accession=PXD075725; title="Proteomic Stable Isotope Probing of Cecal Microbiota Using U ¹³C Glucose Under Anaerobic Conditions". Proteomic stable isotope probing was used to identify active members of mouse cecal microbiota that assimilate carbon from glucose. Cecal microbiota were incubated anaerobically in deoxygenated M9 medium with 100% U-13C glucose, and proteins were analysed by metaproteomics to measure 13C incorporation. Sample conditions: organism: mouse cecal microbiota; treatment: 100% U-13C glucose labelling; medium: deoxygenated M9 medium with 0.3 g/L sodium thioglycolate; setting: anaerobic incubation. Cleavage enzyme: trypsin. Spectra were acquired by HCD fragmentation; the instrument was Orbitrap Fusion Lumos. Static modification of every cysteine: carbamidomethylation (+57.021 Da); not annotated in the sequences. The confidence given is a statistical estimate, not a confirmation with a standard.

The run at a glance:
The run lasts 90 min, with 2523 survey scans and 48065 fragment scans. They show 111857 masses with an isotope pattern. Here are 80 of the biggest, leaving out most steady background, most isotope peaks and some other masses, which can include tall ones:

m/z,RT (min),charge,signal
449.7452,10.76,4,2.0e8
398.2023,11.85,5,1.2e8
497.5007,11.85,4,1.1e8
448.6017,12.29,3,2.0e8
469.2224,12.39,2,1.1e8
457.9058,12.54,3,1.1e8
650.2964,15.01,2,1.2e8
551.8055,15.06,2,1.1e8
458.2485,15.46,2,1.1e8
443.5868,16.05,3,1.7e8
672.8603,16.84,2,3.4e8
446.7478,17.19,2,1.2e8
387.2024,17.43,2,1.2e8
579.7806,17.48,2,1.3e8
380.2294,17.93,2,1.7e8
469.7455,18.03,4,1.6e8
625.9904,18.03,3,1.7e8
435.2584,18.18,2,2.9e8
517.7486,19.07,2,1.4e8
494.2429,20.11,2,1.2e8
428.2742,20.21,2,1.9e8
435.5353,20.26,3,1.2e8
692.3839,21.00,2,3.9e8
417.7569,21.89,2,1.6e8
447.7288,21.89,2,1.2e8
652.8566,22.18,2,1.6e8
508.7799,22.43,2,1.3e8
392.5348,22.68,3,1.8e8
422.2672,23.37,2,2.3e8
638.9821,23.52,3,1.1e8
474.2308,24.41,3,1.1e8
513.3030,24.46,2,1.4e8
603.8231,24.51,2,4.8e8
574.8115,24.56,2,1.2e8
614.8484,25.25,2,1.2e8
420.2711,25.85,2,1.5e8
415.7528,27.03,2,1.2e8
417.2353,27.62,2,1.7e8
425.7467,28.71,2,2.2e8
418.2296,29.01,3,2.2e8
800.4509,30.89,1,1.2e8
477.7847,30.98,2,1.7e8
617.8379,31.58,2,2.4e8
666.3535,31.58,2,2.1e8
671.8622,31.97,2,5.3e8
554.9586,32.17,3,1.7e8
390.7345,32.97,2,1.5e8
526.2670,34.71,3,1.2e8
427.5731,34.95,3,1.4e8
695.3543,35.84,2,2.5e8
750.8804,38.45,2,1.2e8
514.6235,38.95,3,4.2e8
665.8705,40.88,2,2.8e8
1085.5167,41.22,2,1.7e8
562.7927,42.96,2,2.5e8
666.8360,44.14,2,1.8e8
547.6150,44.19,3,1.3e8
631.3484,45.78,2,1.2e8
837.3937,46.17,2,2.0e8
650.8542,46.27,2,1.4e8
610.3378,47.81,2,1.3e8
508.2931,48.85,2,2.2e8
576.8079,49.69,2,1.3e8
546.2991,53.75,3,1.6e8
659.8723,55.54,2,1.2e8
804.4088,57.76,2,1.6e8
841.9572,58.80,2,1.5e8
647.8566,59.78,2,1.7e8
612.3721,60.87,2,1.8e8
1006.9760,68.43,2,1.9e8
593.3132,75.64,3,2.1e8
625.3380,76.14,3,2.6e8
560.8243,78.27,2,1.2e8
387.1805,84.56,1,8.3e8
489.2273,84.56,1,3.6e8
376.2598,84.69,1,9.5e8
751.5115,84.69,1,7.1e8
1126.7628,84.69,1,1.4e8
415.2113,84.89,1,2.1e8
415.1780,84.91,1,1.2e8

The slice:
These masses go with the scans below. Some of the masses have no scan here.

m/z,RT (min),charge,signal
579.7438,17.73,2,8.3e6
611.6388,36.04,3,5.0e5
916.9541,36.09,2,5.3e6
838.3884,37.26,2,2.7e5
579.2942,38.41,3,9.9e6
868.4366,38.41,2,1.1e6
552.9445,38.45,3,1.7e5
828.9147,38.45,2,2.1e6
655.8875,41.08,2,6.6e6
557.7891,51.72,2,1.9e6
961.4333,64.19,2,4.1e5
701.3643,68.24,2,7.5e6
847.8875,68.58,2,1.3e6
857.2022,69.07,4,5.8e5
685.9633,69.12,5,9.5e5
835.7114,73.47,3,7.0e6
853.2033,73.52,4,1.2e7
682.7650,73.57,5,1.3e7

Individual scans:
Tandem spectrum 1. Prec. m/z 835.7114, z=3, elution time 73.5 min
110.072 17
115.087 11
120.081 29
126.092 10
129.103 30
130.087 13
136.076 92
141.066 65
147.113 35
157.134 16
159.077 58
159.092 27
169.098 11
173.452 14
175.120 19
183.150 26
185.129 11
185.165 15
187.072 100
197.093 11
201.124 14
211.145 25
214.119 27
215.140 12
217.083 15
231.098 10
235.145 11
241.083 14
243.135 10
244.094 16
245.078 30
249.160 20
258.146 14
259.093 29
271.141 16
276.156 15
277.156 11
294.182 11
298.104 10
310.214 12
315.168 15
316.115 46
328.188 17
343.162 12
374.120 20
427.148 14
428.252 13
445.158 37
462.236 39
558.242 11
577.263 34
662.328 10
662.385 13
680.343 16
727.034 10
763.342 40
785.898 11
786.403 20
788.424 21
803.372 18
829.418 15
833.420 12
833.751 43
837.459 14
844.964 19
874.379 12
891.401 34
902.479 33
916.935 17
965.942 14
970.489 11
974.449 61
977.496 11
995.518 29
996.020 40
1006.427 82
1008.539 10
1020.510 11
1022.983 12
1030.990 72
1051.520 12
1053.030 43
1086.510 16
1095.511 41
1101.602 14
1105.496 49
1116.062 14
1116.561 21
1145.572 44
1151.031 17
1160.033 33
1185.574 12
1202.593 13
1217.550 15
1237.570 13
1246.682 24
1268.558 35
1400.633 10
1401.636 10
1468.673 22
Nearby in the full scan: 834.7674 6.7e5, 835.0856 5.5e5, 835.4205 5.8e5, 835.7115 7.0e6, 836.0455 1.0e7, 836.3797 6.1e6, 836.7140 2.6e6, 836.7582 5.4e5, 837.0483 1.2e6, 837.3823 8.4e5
Sequence: ADEELDNLHSLYVDQWDWEK (99%)
Interpreted peaks: 147.113 y1, 276.156 y2, 462.236 y3, 577.263 y4, 763.342 y5, 891.401 y6, 1006.427 y7, 1105.496 y8, 1268.558 y9, 1468.673 y11, 803.372 y12 2+, 916.935 y14 2+, 974.449 y15 2+, 1030.990 y16 2+, 1095.511 y17 2+, 1160.033 y18 2+, 1217.550 y19 2+, 187.072 b2, 316.115 b3, 445.158 b4, 558.242 b5, 1237.570 b11, 1400.633 b12, 129.103 y1-H2O, 130.087 y1-NH3, 258.146 y2-H2O, 874.379 y6-NH3, 965.942 y15-NH3 2+, 1086.510 y17-H2O 2+, 1151.031 y18-H2O 2+, 298.104 b3-H2O, 427.148 b4-H2O, 159.077 a2, 201.124 int(SL), 215.140 int(EL-CO), 217.083 int(DE-CO), 231.098 int(EE-CO), 241.083 int(EE-H2O), 243.135 int(EL), 244.094 int(DQ), 245.078 int(DE), 249.160 int(LY-CO), 259.093 int(EE), 277.156 int(LY), 343.162 int(LDN), 374.120 int(DEE), 110.072 imm H, 136.076 imm Y, 159.092 imm W, 1401.636 b12 iso1

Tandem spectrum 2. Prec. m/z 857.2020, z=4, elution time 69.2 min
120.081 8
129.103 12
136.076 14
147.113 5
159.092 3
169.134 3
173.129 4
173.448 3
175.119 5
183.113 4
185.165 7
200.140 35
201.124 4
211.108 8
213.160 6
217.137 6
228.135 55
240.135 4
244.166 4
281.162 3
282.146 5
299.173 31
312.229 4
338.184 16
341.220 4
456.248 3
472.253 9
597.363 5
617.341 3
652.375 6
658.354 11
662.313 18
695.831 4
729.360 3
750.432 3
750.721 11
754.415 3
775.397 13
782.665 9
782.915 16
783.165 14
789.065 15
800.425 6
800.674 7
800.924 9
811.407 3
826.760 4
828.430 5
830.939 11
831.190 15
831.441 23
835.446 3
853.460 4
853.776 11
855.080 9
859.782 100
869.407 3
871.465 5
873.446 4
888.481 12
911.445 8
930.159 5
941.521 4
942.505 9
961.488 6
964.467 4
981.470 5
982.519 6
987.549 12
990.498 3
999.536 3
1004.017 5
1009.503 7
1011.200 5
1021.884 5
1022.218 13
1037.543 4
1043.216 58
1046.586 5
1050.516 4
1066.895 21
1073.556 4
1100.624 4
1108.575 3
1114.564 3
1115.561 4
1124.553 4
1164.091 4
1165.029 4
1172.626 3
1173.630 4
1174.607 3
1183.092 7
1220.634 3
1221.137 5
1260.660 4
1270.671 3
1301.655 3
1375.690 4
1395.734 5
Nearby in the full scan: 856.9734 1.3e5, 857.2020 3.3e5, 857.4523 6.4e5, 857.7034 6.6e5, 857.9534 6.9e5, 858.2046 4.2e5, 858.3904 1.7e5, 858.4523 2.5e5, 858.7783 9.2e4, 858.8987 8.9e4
Sequence: NLAPSGVTFVIVKDDALGHVDRPIPTM[+15.9949]LDYR (90%)
Interpreted peaks: 175.119 y1, 338.184 y2, 1050.516 y18 2+, 1114.564 y19 2+, 1164.091 y20 2+, 1220.634 y21 2+, 1043.216 y28 3+, 782.665 y28 4+, 1066.895 y29 3+, 800.425 y29 4+, 228.135 b2, 299.173 b3, 211.108 b2-NH3, 281.162 b3-H2O, 282.146 b3-NH3, 200.140 a2, 312.229 int(VIV), 120.081 imm F, 136.076 imm Y, 782.915 y28 4+ iso1, 783.165 y28 4+ iso2, 800.674 y29 4+ iso1, 800.924 y29 4+ iso2, 1221.137 y21 2+ iso1

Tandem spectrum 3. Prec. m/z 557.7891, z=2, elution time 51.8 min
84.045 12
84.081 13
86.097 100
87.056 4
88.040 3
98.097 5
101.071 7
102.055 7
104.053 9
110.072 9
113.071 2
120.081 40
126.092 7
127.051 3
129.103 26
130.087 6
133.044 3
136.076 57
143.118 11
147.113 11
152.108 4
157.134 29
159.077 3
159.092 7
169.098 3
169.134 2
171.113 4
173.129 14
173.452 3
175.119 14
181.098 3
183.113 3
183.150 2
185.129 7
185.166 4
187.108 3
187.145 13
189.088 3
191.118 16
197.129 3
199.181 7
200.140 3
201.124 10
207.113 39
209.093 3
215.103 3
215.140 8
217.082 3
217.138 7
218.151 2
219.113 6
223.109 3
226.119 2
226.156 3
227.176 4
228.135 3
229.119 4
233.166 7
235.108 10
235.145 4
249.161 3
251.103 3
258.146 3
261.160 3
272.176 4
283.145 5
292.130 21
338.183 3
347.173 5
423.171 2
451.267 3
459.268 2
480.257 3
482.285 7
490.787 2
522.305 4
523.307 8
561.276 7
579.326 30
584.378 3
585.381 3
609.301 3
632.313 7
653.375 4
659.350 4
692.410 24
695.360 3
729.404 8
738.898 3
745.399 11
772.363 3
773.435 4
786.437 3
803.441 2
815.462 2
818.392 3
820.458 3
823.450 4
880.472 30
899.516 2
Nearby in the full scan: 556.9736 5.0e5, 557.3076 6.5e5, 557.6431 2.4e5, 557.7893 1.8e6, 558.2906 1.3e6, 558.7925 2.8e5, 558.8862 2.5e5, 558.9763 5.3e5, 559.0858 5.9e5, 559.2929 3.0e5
Sequence: AYGMLGALYR (99%)
Interpreted peaks: 175.119 y1, 338.183 y2, 451.267 y3, 522.305 y4, 579.326 y5, 692.410 y6, 823.450 y7, 880.472 y8, 235.108 b2, 292.130 b3, 423.171 b4, 207.113 a2, 143.118 int(LG-CO), 157.134 int(AL-CO), 171.113 int(LG), 185.129 int(AL), 86.097 imm L/I, 104.053 imm M, 136.076 imm Y

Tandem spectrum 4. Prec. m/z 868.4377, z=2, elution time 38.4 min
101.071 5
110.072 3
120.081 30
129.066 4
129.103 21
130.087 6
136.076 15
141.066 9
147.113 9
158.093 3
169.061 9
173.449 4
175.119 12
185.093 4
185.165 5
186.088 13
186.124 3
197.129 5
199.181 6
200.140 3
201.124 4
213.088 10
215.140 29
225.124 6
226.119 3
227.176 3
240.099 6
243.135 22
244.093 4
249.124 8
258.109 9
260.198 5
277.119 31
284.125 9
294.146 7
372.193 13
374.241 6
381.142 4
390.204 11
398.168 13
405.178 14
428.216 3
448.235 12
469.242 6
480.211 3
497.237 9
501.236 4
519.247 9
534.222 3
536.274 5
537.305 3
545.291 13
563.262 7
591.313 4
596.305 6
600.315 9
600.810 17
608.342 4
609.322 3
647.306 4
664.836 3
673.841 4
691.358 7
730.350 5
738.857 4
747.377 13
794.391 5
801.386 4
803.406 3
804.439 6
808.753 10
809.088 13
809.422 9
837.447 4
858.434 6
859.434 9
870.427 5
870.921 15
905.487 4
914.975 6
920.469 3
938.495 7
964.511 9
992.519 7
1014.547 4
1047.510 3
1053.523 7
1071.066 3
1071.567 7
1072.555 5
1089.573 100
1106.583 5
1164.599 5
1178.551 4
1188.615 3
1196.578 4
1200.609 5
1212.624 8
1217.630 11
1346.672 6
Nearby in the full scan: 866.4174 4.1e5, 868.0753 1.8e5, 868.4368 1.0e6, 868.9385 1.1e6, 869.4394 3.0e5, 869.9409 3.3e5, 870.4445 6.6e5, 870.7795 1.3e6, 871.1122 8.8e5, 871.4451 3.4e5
Sequence: EIFEQPSTLKDCIR (99%)
Interpreted peaks: 175.119 y1, 448.235 y3, 563.262 y4, 691.358 y5, 804.439 y6, 905.487 y7, 992.519 y8, 1089.573 y9, 545.291 y9 2+, 1217.630 y10, 609.322 y10 2+, 1346.672 y11, 673.841 y11 2+, 747.377 y12 2+, 243.135 b2, 390.204 b3, 519.247 b4, 647.306 b5, 158.093 y1-NH3, 1071.567 y9-H2O, 1072.555 y9-NH3, 1200.609 y10-NH3, 600.315 y10-H2O 2+, 600.810 y10-NH3 2+, 664.836 y11-H2O 2+, 738.857 y12-NH3 2+, 225.124 b2-H2O, 372.193 b3-H2O, 501.236 b4-H2O, 215.140 a2, 859.434 precursor-H2O 2+, 185.093 int(PS), 226.119 int(QP), 240.099 int(EQ-H2O), 249.124 int(FE-CO), 258.109 int(EQ), 277.119 int(FE), 405.178 int(FEQ), 101.071 imm Q, 120.081 imm F

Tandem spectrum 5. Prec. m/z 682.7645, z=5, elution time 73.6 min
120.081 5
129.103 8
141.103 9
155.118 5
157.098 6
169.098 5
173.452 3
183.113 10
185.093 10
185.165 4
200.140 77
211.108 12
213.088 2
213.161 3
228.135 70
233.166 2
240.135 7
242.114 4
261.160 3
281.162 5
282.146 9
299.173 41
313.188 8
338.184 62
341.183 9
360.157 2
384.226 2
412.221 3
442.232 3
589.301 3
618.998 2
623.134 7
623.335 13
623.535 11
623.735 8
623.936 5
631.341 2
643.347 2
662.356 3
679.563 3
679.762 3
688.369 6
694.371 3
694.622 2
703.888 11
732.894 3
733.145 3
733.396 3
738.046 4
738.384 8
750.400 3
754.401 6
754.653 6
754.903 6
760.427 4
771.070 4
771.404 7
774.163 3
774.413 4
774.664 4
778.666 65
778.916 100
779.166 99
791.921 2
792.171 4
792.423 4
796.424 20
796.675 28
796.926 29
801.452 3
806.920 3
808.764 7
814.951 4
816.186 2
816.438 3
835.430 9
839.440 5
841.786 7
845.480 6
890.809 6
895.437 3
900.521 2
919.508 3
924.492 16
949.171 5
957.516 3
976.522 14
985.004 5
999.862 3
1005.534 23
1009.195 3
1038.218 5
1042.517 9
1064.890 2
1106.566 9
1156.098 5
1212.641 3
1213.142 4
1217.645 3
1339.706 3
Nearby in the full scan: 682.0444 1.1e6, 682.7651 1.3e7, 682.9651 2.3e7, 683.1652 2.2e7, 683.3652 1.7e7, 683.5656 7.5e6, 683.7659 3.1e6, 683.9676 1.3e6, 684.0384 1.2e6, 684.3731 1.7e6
Relative to scan 2, this peptide measures about 15.99 Da lighter. The peaks in common include scan 2's b2, b3 and y2. Moved by the same mass, divided by the ion's charge: that scan's y18 2+ to 1042.517, y19 2+ to 1106.566, y20 2+ to 1156.098, y21 2+ to 1212.641.
Sequence: NLAPSGVTFVIVKDDALGHVDRPIPTMLDYR (99%)
Interpreted peaks: 338.184 y2, 895.437 y7, 631.341 y10 2+, 738.384 y12 2+, 806.920 y13 2+, 835.430 y14 2+, 985.004 y17 2+, 1042.517 y18 2+, 1106.566 y19 2+, 738.046 y19 3+, 1156.098 y20 2+, 771.070 y20 3+, 1212.641 y21 2+, 808.764 y21 3+, 841.786 y22 3+, 890.809 y23 3+, 924.492 y24 3+, 957.516 y25 3+, 976.522 y26 3+, 1005.534 y27 3+, 623.134 y28 5+, 228.135 b2, 299.173 b3, 778.916 b15 2+, 211.108 b2-NH3, 281.162 b3-H2O, 282.146 b3-NH3, 200.140 a2, 129.103 int(GV-CO), 141.103 int(AP-CO), 157.098 int(GV), 169.098 int(AP), 185.093 int(PS), 185.165 int(VI-CO), 213.161 int(VI), 242.114 int(PSG), 341.183 int(PSGV), 360.157 int(MLD), 442.232 int(PSGVT), 589.301 int(PSGVTF), 120.081 imm F, 623.335 y28 5+ iso1, 623.535 y28 5+ iso2, 623.735 y28 5+ iso3, 771.404 y20 3+ iso1, 1213.142 y21 2+ iso1

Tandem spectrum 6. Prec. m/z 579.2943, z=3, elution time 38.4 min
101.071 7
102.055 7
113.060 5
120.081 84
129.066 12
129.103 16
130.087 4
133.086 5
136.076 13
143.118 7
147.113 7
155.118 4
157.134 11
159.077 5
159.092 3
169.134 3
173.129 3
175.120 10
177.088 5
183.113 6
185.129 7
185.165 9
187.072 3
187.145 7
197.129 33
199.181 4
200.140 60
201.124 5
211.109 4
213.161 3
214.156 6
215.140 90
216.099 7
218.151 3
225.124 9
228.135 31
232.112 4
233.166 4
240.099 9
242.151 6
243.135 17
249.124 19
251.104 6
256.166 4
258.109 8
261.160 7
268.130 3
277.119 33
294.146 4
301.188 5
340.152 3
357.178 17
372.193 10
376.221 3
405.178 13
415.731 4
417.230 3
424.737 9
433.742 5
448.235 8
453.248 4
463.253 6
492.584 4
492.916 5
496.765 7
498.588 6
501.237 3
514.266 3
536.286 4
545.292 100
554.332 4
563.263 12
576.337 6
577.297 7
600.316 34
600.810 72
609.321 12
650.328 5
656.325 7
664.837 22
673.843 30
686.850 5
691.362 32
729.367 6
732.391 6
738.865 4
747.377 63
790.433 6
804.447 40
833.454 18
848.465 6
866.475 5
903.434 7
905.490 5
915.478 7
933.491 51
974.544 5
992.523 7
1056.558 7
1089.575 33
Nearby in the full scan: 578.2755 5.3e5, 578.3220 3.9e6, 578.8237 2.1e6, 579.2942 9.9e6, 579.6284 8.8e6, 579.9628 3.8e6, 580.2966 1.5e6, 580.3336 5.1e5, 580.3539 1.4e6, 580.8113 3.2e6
Same neutral mass as scan 4, in a different charge state and at about the same time. Shared peaks include that scan's y6, y7, y8, y9, y9 2+, y10 2+, y11 2+ and y12 2+.
Sequence: EIFEQPSTLKDCIR (99%)
Interpreted peaks: 175.120 y1, 448.235 y3, 563.263 y4, 691.362 y5, 804.447 y6, 905.490 y7, 453.248 y7 2+, 992.523 y8, 496.765 y8 2+, 1089.575 y9, 545.292 y9 2+, 609.321 y10 2+, 673.843 y11 2+, 747.377 y12 2+, 498.588 y12 3+, 243.135 b2, 536.286 y9-H2O 2+, 600.316 y10-H2O 2+, 600.810 y10-NH3 2+, 664.837 y11-H2O 2+, 738.865 y12-NH3 2+, 225.124 b2-H2O, 372.193 b3-H2O, 501.237 b4-H2O, 102.055 a1, 215.140 a2, 233.166 int(IF-CO), 240.099 int(EQ-H2O), 249.124 int(FE-CO), 258.109 int(EQ), 261.160 int(IF), 277.119 int(FE), 405.178 int(FEQ), 101.071 imm Q, 120.081 imm F

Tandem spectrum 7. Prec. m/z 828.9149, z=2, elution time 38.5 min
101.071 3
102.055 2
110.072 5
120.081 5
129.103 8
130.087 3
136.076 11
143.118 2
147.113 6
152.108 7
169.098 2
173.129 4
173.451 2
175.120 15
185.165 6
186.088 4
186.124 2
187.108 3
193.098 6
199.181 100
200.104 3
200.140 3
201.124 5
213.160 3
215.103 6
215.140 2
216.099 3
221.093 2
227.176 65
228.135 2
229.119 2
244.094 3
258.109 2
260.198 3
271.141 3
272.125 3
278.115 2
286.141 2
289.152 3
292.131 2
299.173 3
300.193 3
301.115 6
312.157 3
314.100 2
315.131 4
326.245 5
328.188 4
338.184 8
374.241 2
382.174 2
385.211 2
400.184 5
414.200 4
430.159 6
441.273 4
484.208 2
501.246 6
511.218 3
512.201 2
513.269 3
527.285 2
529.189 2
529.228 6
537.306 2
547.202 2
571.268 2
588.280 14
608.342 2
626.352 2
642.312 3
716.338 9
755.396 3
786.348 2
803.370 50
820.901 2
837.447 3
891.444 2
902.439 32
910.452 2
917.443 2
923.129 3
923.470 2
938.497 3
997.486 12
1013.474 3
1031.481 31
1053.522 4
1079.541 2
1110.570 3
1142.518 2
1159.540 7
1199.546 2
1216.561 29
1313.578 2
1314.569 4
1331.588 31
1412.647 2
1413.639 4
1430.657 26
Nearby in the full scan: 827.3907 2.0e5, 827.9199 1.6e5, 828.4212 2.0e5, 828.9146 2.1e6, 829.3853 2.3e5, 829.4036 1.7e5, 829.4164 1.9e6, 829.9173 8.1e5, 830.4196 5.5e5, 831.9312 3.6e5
Sequence: IIVDGQEVSQSYYR (99%)
Interpreted peaks: 175.120 y1, 338.184 y2, 501.246 y3, 588.280 y4, 716.338 y5, 803.370 y6, 902.439 y7, 1031.481 y8, 1159.540 y9, 1216.561 y10, 1331.588 y11, 1430.657 y12, 227.176 b2, 326.245 b3, 441.273 b4, 626.352 b6, 755.396 b7, 786.348 y6-NH3, 1013.474 y8-H2O, 1142.518 y9-NH3, 571.268 y9-H2O 2+, 1199.546 y10-NH3, 1313.578 y11-H2O, 1314.569 y11-NH3, 1412.647 y12-H2O, 1413.639 y12-NH3, 608.342 b6-H2O, 199.181 a2, 169.098 int(VS-H2O), 185.165 int(IV-CO), 186.088 int(GQ), 187.108 int(VS), 201.124 int(EV-CO), 213.160 int(IV), 215.103 int(VD), 216.099 int(SQ), 229.119 int(EV), 258.109 int(QE), 272.125 int(VDG), 301.115 int(DGQ), 315.131 int(GQE), 328.188 int(IVD), 385.211 int(IVDG), 400.184 int(VDGQ), 414.200 int(GQEV), 430.159 int(DGQE), 101.071 imm Q, 102.055 imm E, 136.076 imm Y

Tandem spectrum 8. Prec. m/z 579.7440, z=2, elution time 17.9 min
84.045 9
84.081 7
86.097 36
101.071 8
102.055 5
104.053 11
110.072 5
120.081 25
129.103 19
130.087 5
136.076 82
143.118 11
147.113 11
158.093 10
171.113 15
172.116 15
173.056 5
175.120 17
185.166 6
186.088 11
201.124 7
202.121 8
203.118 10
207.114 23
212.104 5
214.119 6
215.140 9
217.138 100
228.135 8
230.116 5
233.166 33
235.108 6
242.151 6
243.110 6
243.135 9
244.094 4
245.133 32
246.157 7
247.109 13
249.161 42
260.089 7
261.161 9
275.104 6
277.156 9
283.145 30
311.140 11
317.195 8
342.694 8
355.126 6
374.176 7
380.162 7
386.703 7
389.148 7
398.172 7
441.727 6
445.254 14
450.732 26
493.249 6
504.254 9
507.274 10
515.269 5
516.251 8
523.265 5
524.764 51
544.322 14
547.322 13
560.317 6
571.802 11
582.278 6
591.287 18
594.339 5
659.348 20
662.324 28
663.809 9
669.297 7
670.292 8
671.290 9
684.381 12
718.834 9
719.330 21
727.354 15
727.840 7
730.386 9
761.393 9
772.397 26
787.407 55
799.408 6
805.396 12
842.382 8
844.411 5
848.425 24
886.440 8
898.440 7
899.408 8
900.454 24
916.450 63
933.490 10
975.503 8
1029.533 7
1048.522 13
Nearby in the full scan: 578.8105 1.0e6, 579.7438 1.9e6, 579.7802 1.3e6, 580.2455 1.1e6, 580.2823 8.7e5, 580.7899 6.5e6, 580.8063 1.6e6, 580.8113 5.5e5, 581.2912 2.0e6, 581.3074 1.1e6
Sequence: DGSGDFGYNAR (90%)
Interpreted peaks: 175.120 y1, 246.157 y2, 523.265 y4, 727.354 y6, 842.382 y7, 899.408 y8, 173.056 b2, 260.089 b3, 158.093 y1-NH3, 120.081 imm F, 136.076 imm Y
Probably mixed in: YFSVASGGGTGR (2+), giving 311.140 b2, 398.172 b3, 504.254 y6, 591.287 y7, 662.324 y8, 761.393 y9, 848.425 y10

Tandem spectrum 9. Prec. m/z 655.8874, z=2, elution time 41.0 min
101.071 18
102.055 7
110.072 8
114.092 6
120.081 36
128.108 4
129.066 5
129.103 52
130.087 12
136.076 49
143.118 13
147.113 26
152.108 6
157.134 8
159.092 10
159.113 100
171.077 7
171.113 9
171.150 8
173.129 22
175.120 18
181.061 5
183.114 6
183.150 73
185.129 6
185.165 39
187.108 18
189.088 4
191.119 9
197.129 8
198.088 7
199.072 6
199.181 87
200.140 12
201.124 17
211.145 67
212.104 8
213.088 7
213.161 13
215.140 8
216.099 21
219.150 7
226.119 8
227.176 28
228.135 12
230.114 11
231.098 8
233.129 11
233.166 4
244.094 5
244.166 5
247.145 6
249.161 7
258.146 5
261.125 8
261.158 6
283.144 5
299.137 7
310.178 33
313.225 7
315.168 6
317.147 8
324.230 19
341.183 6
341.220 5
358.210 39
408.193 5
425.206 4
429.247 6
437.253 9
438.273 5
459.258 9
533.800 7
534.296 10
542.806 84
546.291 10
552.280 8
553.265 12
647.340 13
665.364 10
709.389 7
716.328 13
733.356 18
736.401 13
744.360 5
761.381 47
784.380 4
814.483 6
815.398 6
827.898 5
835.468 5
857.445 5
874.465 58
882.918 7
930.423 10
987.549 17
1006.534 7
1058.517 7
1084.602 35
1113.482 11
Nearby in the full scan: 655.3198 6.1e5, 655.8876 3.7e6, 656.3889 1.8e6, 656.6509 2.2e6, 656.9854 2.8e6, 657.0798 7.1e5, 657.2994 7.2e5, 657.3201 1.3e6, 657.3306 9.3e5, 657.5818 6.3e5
Sequence: LLPLINTSTPNK (99%)
Interpreted peaks: 147.113 y1, 261.158 y2, 358.210 y3, 459.258 y4, 546.291 y5, 647.340 y6, 761.381 y7, 874.465 y8, 987.549 y9, 1084.602 y10, 542.806 y10 2+, 227.176 b2, 324.230 b3, 129.103 y1-H2O, 130.087 y1-NH3, 341.183 y3-NH3, 315.168 y6-H2O 2+, 744.360 y7-NH3, 857.445 y8-NH3, 533.800 y10-H2O 2+, 534.296 y10-NH3 2+, 199.181 a2, 341.220 int(LIN), 438.273 int(PLIN)

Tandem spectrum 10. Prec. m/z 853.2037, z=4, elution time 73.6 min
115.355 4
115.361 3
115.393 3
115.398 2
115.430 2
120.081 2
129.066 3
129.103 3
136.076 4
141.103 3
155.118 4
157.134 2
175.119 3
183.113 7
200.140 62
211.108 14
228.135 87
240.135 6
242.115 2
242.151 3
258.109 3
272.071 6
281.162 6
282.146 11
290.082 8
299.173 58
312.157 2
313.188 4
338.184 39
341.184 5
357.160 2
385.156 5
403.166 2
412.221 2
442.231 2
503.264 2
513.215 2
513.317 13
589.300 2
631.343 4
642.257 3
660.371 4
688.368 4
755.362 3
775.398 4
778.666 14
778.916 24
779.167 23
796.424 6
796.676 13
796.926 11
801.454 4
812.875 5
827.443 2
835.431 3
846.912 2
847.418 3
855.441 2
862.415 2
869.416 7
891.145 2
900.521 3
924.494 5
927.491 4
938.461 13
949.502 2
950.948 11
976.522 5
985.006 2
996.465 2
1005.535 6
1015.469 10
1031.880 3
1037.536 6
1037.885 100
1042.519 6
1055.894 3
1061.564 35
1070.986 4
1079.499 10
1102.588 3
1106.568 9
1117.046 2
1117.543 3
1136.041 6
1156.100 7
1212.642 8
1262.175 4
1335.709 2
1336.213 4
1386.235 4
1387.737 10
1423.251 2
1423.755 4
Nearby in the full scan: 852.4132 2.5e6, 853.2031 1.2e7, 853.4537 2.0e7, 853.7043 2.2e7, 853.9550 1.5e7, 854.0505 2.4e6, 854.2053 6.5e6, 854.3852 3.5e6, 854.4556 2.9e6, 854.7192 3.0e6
Same neutral mass as scan 5, at another charge and at about the same time. Recurring here: that scan's y17 2+, y18 2+, y19 2+, y20 2+, y21 2+, y24 3+, y26 3+ and y27 3+.
Sequence: NLAPSGVTFVIVKDDALGHVDRPIPTMLDYR (99%)
Interpreted peaks: 175.119 y1, 338.184 y2, 631.343 y10 2+, 835.431 y14 2+, 927.491 y16 2+, 985.006 y17 2+, 1042.519 y18 2+, 1106.568 y19 2+, 1156.100 y20 2+, 1212.642 y21 2+, 1262.175 y22 2+, 1335.709 y23 2+, 1386.235 y24 2+, 924.494 y24 3+, 976.522 y26 3+, 1005.535 y27 3+, 1037.885 y28 3+, 778.666 y28 4+, 1061.564 y29 3+, 796.424 y29 4+, 228.135 b2, 299.173 b3, 778.916 b15 2+, 211.108 b2-NH3, 281.162 b3-H2O, 282.146 b3-NH3, 200.140 a2, 242.115 int(PSG), 242.151 int(ALG), 341.184 int(PSGV), 442.231 int(PSGVT), 589.300 int(PSGVTF), 120.081 imm F, 136.076 imm Y, 796.676 y29 4+ iso1, 796.926 y29 4+ iso2, 1336.213 y23 2+ iso1

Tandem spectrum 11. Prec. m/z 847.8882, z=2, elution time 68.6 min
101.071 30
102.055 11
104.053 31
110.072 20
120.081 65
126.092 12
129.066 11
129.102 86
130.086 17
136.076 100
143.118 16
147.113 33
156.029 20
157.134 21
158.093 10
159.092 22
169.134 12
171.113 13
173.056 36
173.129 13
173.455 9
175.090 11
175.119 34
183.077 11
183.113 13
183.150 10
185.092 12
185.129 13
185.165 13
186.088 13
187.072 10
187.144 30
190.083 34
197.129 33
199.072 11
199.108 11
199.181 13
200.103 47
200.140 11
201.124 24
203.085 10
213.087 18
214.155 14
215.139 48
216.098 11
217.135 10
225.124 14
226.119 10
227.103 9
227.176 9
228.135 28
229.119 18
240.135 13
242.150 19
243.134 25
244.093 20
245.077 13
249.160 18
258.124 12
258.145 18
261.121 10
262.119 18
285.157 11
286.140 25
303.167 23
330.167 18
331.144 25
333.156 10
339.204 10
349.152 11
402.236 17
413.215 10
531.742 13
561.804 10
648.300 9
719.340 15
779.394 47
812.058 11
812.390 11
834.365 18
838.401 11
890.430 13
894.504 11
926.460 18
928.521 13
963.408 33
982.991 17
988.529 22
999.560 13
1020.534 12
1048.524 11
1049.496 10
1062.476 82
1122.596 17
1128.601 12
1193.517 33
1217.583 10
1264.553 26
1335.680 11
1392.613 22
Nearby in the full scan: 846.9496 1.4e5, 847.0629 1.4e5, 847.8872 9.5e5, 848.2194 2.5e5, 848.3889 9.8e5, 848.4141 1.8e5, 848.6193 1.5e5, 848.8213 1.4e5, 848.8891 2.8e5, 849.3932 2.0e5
Sequence: KEENFADEVMAQING (99%)
Interpreted peaks: 190.083 y2, 303.167 y3, 258.145 b2, 648.300 b5, 719.340 b6, 834.365 b7, 963.408 b8, 1062.476 b9, 531.742 b9 2+, 1193.517 b10, 1264.553 b11, 1392.613 b12, 173.056 y2-NH3, 285.157 y3-H2O, 286.140 y3-NH3, 413.215 y4-H2O, 240.135 b2-H2O, 331.144 int(MAQ), 333.156 int(NFA), 101.071 imm Q, 102.055 imm E, 104.053 imm M, 120.081 imm F

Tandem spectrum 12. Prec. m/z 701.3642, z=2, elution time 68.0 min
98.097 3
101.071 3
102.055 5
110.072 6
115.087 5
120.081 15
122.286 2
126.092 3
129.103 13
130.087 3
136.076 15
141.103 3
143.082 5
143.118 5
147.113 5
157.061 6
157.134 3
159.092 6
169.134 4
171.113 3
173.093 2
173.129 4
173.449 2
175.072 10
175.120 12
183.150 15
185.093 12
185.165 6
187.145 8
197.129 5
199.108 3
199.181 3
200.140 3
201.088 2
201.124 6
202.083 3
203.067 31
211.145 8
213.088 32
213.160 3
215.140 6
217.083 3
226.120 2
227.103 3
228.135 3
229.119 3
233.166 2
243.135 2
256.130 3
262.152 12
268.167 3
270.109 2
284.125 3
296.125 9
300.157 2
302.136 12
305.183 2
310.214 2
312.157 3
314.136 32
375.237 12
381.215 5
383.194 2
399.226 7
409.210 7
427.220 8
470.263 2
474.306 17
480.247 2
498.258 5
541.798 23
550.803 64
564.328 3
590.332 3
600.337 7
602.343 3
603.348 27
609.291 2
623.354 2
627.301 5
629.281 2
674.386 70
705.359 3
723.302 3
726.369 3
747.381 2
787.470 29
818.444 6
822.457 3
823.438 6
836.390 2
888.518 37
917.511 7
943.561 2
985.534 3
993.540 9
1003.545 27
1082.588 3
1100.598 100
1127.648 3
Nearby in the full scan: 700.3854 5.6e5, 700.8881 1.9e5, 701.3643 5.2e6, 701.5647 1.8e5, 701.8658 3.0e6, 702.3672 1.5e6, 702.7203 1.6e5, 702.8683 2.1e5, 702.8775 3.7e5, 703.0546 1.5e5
Sequence: SDVPDTLAEVLSR (99%)
Interpreted peaks: 175.120 y1, 262.152 y2, 375.237 y3, 474.306 y4, 603.348 y5, 674.386 y6, 787.470 y7, 888.518 y8, 1003.545 y9, 1100.598 y10, 550.803 y10 2+, 600.337 y11 2+, 203.067 b2, 302.136 b3, 985.534 y9-H2O, 1082.588 y10-H2O, 541.798 y10-H2O 2+, 284.125 b3-H2O, 175.072 a2, 169.134 int(VP-CO), 173.093 int(AE-CO), 173.129 int(LS-CO), 185.093 int(PD-CO), 185.165 int(VL-CO), 187.145 int(TL-CO), 197.129 int(VP), 201.088 int(AE), 201.124 int(LS), 213.088 int(PD), 213.160 int(VL), 215.140 int(TL), 217.083 int(DT), 229.119 int(EV), 296.125 int(PDT-H2O), 300.157 int(AEV), 312.157 int(DVP), 314.136 int(PDT), 427.220 int(PDTL), 498.258 int(PDTLA), 627.301 int(PDTLAE), 102.055 imm E

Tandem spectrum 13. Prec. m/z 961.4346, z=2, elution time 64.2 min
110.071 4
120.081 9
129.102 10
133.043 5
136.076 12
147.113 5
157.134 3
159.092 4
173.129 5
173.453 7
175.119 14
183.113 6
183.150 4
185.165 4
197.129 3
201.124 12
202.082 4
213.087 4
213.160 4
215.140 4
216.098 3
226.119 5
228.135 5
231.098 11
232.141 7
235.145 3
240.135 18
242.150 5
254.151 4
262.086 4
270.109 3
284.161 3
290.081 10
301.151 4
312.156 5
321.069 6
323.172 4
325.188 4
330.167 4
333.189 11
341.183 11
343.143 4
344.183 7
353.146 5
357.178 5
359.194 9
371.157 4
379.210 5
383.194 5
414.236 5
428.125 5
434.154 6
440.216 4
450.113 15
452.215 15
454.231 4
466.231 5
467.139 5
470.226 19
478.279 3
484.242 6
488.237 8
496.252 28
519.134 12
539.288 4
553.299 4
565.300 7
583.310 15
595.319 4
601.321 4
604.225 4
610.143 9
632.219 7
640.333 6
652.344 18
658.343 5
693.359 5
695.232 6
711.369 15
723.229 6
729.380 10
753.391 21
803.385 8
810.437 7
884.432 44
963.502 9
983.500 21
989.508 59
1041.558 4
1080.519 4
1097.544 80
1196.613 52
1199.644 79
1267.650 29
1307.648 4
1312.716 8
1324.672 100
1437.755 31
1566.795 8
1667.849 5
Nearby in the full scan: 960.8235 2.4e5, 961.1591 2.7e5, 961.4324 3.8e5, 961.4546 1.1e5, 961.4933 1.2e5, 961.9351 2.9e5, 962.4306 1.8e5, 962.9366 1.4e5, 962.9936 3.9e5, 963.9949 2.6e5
Sequence: CECCLPIPGEEVVGFR (99%)
Interpreted peaks: 175.119 y1, 379.210 y3, 478.279 y4, 989.508 y9, 1199.644 y11, 290.081 b2, 450.113 b3, 610.143 b4, 723.229 b5, 133.043 a1, 262.086 a2, 695.232 a5, 120.081 imm F

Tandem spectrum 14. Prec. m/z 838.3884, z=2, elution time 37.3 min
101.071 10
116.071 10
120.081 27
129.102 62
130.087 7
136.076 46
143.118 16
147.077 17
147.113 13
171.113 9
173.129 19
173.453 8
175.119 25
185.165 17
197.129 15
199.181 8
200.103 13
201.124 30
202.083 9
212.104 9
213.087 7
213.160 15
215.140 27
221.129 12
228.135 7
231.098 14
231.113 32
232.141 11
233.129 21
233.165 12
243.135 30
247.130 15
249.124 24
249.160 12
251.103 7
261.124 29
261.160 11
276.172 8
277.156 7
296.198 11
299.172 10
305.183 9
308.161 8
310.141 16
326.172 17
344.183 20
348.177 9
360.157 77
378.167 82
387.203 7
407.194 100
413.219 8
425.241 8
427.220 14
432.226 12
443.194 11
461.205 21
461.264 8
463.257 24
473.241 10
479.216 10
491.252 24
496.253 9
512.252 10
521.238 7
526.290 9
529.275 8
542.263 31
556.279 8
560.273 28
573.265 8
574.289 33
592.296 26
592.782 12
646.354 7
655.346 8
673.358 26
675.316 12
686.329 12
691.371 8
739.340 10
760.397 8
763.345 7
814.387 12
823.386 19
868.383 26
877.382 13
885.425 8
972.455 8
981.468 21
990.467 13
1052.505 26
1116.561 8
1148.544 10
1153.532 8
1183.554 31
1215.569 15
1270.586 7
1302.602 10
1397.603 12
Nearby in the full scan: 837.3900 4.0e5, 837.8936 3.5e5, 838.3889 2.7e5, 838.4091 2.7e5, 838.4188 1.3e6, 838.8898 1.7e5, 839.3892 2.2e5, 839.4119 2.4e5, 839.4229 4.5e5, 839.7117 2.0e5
Sequence: LEYSPNSAQGYSFGR (99%)
Interpreted peaks: 175.119 y1, 232.141 y2, 686.329 y6, 814.387 y7, 885.425 y8, 972.455 y9, 1183.554 y11, 1270.586 y12, 243.135 b2, 215.140 a2, 101.071 imm Q, 120.081 imm F, 136.076 imm Y
Probably mixed in: GLNSSYAIEQDYTGR (2+), giving 171.113 b2, 496.253 y4, 739.340 y6, 868.383 y7, 981.468 y8, 1052.505 y9, 1215.569 y10, 1302.602 y11

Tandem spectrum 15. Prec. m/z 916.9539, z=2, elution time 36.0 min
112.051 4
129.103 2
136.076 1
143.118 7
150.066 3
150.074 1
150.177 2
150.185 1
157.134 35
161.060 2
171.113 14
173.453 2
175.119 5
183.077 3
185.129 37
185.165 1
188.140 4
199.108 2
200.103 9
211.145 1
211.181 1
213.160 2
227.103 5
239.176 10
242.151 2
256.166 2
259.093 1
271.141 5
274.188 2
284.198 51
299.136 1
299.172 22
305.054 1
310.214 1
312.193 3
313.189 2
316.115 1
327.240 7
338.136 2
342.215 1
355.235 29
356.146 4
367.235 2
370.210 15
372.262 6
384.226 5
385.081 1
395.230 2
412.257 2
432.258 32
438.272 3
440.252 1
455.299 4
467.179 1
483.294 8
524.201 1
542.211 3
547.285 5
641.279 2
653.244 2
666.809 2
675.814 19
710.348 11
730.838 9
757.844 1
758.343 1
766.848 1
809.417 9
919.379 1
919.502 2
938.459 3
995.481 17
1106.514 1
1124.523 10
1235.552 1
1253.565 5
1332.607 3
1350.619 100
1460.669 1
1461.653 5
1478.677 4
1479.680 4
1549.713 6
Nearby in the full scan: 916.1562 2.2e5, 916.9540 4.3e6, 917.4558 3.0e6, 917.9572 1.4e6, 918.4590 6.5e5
Sequence: AIVAQPEEGEVYDGTVR (99%)
Interpreted peaks: 175.119 y1, 274.188 y2, 432.258 y4, 547.285 y5, 710.348 y6, 809.417 y7, 938.459 y8, 995.481 y9, 1124.523 y10, 1253.565 y11, 1350.619 y12, 675.814 y12 2+, 1478.677 y13, 1549.713 y14, 185.129 b2, 284.198 b3, 355.235 b4, 483.294 b5, 1106.514 y10-H2O, 1235.552 y11-H2O, 1332.607 y12-H2O, 666.809 y12-H2O 2+, 1460.669 y13-H2O, 1461.653 y13-NH3, 730.838 y13-H2O 2+, 766.848 y14-NH3 2+, 157.134 a2, 327.240 a4, 455.299 a5, 143.118 int(VA-CO), 171.113 int(VA), 185.165 int(IV-CO), 199.108 int(PE-CO), 200.103 int(AQ), 213.160 int(IV), 227.103 int(PE), 259.093 int(EE), 299.172 int(VAQ), 316.115 int(EEG), 338.136 int(PEE-H2O), 356.146 int(PEE), 412.257 int(IVAQ), 542.211 int(PEEGE), 641.279 int(PEEGEV), 136.076 imm Y, 1479.680 y13 iso1

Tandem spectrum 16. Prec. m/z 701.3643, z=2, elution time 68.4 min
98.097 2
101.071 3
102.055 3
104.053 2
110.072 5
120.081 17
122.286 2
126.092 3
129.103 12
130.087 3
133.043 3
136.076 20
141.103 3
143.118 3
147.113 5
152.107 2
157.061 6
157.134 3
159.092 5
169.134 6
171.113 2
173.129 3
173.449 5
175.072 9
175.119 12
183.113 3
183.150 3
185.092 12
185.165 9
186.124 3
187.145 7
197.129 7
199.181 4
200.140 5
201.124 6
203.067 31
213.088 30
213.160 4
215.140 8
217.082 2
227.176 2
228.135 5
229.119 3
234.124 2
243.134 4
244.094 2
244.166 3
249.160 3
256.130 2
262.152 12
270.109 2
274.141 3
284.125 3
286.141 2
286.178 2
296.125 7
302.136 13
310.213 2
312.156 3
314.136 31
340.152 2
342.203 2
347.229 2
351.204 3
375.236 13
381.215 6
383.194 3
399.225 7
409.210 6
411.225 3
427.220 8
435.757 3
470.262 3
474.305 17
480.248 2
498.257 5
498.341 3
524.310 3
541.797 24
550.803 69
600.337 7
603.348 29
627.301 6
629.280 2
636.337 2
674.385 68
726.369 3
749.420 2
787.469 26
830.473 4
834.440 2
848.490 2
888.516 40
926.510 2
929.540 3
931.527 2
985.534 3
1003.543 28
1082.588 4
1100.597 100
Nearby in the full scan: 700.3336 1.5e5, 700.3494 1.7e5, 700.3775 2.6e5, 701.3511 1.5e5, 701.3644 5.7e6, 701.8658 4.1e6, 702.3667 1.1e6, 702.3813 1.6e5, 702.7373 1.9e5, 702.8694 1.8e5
Same precursor as scan 12 and at about the same time. Recurring here: that scan's y5, y6, y7, y8, y9, y10, y10 2+ and y11 2+.
Sequence: SDVPDTLAEVLSR (99%)
Interpreted peaks: 175.119 y1, 262.152 y2, 375.236 y3, 474.305 y4, 603.348 y5, 674.385 y6, 787.469 y7, 888.516 y8, 1003.543 y9, 1100.597 y10, 550.803 y10 2+, 600.337 y11 2+, 203.067 b2, 302.136 b3, 435.757 y8-H2O 2+, 985.534 y9-H2O, 1082.588 y10-H2O, 541.797 y10-H2O 2+, 284.125 b3-H2O, 175.072 a2, 274.141 a3, 169.134 int(VP-CO), 173.129 int(LS-CO), 183.113 int(LS-H2O), 185.092 int(PD-CO), 185.165 int(VL-CO), 187.145 int(TL-CO), 197.129 int(VP), 201.124 int(LS), 213.088 int(PD), 213.160 int(VL), 215.140 int(TL), 217.082 int(DT), 229.119 int(EV), 286.178 int(TLA), 296.125 int(PDT-H2O), 312.156 int(DVP), 314.136 int(PDT), 342.203 int(EVL), 427.220 int(PDTL), 498.257 int(PDTLA), 627.301 int(PDTLAE), 102.055 imm E

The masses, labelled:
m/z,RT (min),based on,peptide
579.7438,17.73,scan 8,DGSGDFGYNAR
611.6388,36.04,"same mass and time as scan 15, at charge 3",AIVAQPEEGEVYDGTVR
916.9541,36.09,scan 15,AIVAQPEEGEVYDGTVR
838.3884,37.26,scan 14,LEYSPNSAQGYSFGR
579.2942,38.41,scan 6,EIFEQPSTLKDCIR
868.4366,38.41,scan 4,EIFEQPSTLKDCIR
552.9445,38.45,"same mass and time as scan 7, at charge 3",IIVDGQEVSQSYYR
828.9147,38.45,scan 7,IIVDGQEVSQSYYR
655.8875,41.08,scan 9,LLPLINTSTPNK
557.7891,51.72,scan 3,AYGMLGALYR
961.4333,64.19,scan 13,CECCLPIPGEEVVGFR
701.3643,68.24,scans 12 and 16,SDVPDTLAEVLSR
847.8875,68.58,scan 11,KEENFADEVMAQING
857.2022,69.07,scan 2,NLAPSGVTFVIVKDDALGHVDRPIPTM[+15.9949]LDYR
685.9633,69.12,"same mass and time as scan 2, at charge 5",NLAPSGVTFVIVKDDALGHVDRPIPTM[+15.9949]LDYR
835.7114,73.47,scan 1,ADEELDNLHSLYVDQWDWEK
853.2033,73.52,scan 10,NLAPSGVTFVIVKDDALGHVDRPIPTMLDYR
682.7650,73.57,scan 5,NLAPSGVTFVIVKDDALGHVDRPIPTMLDYR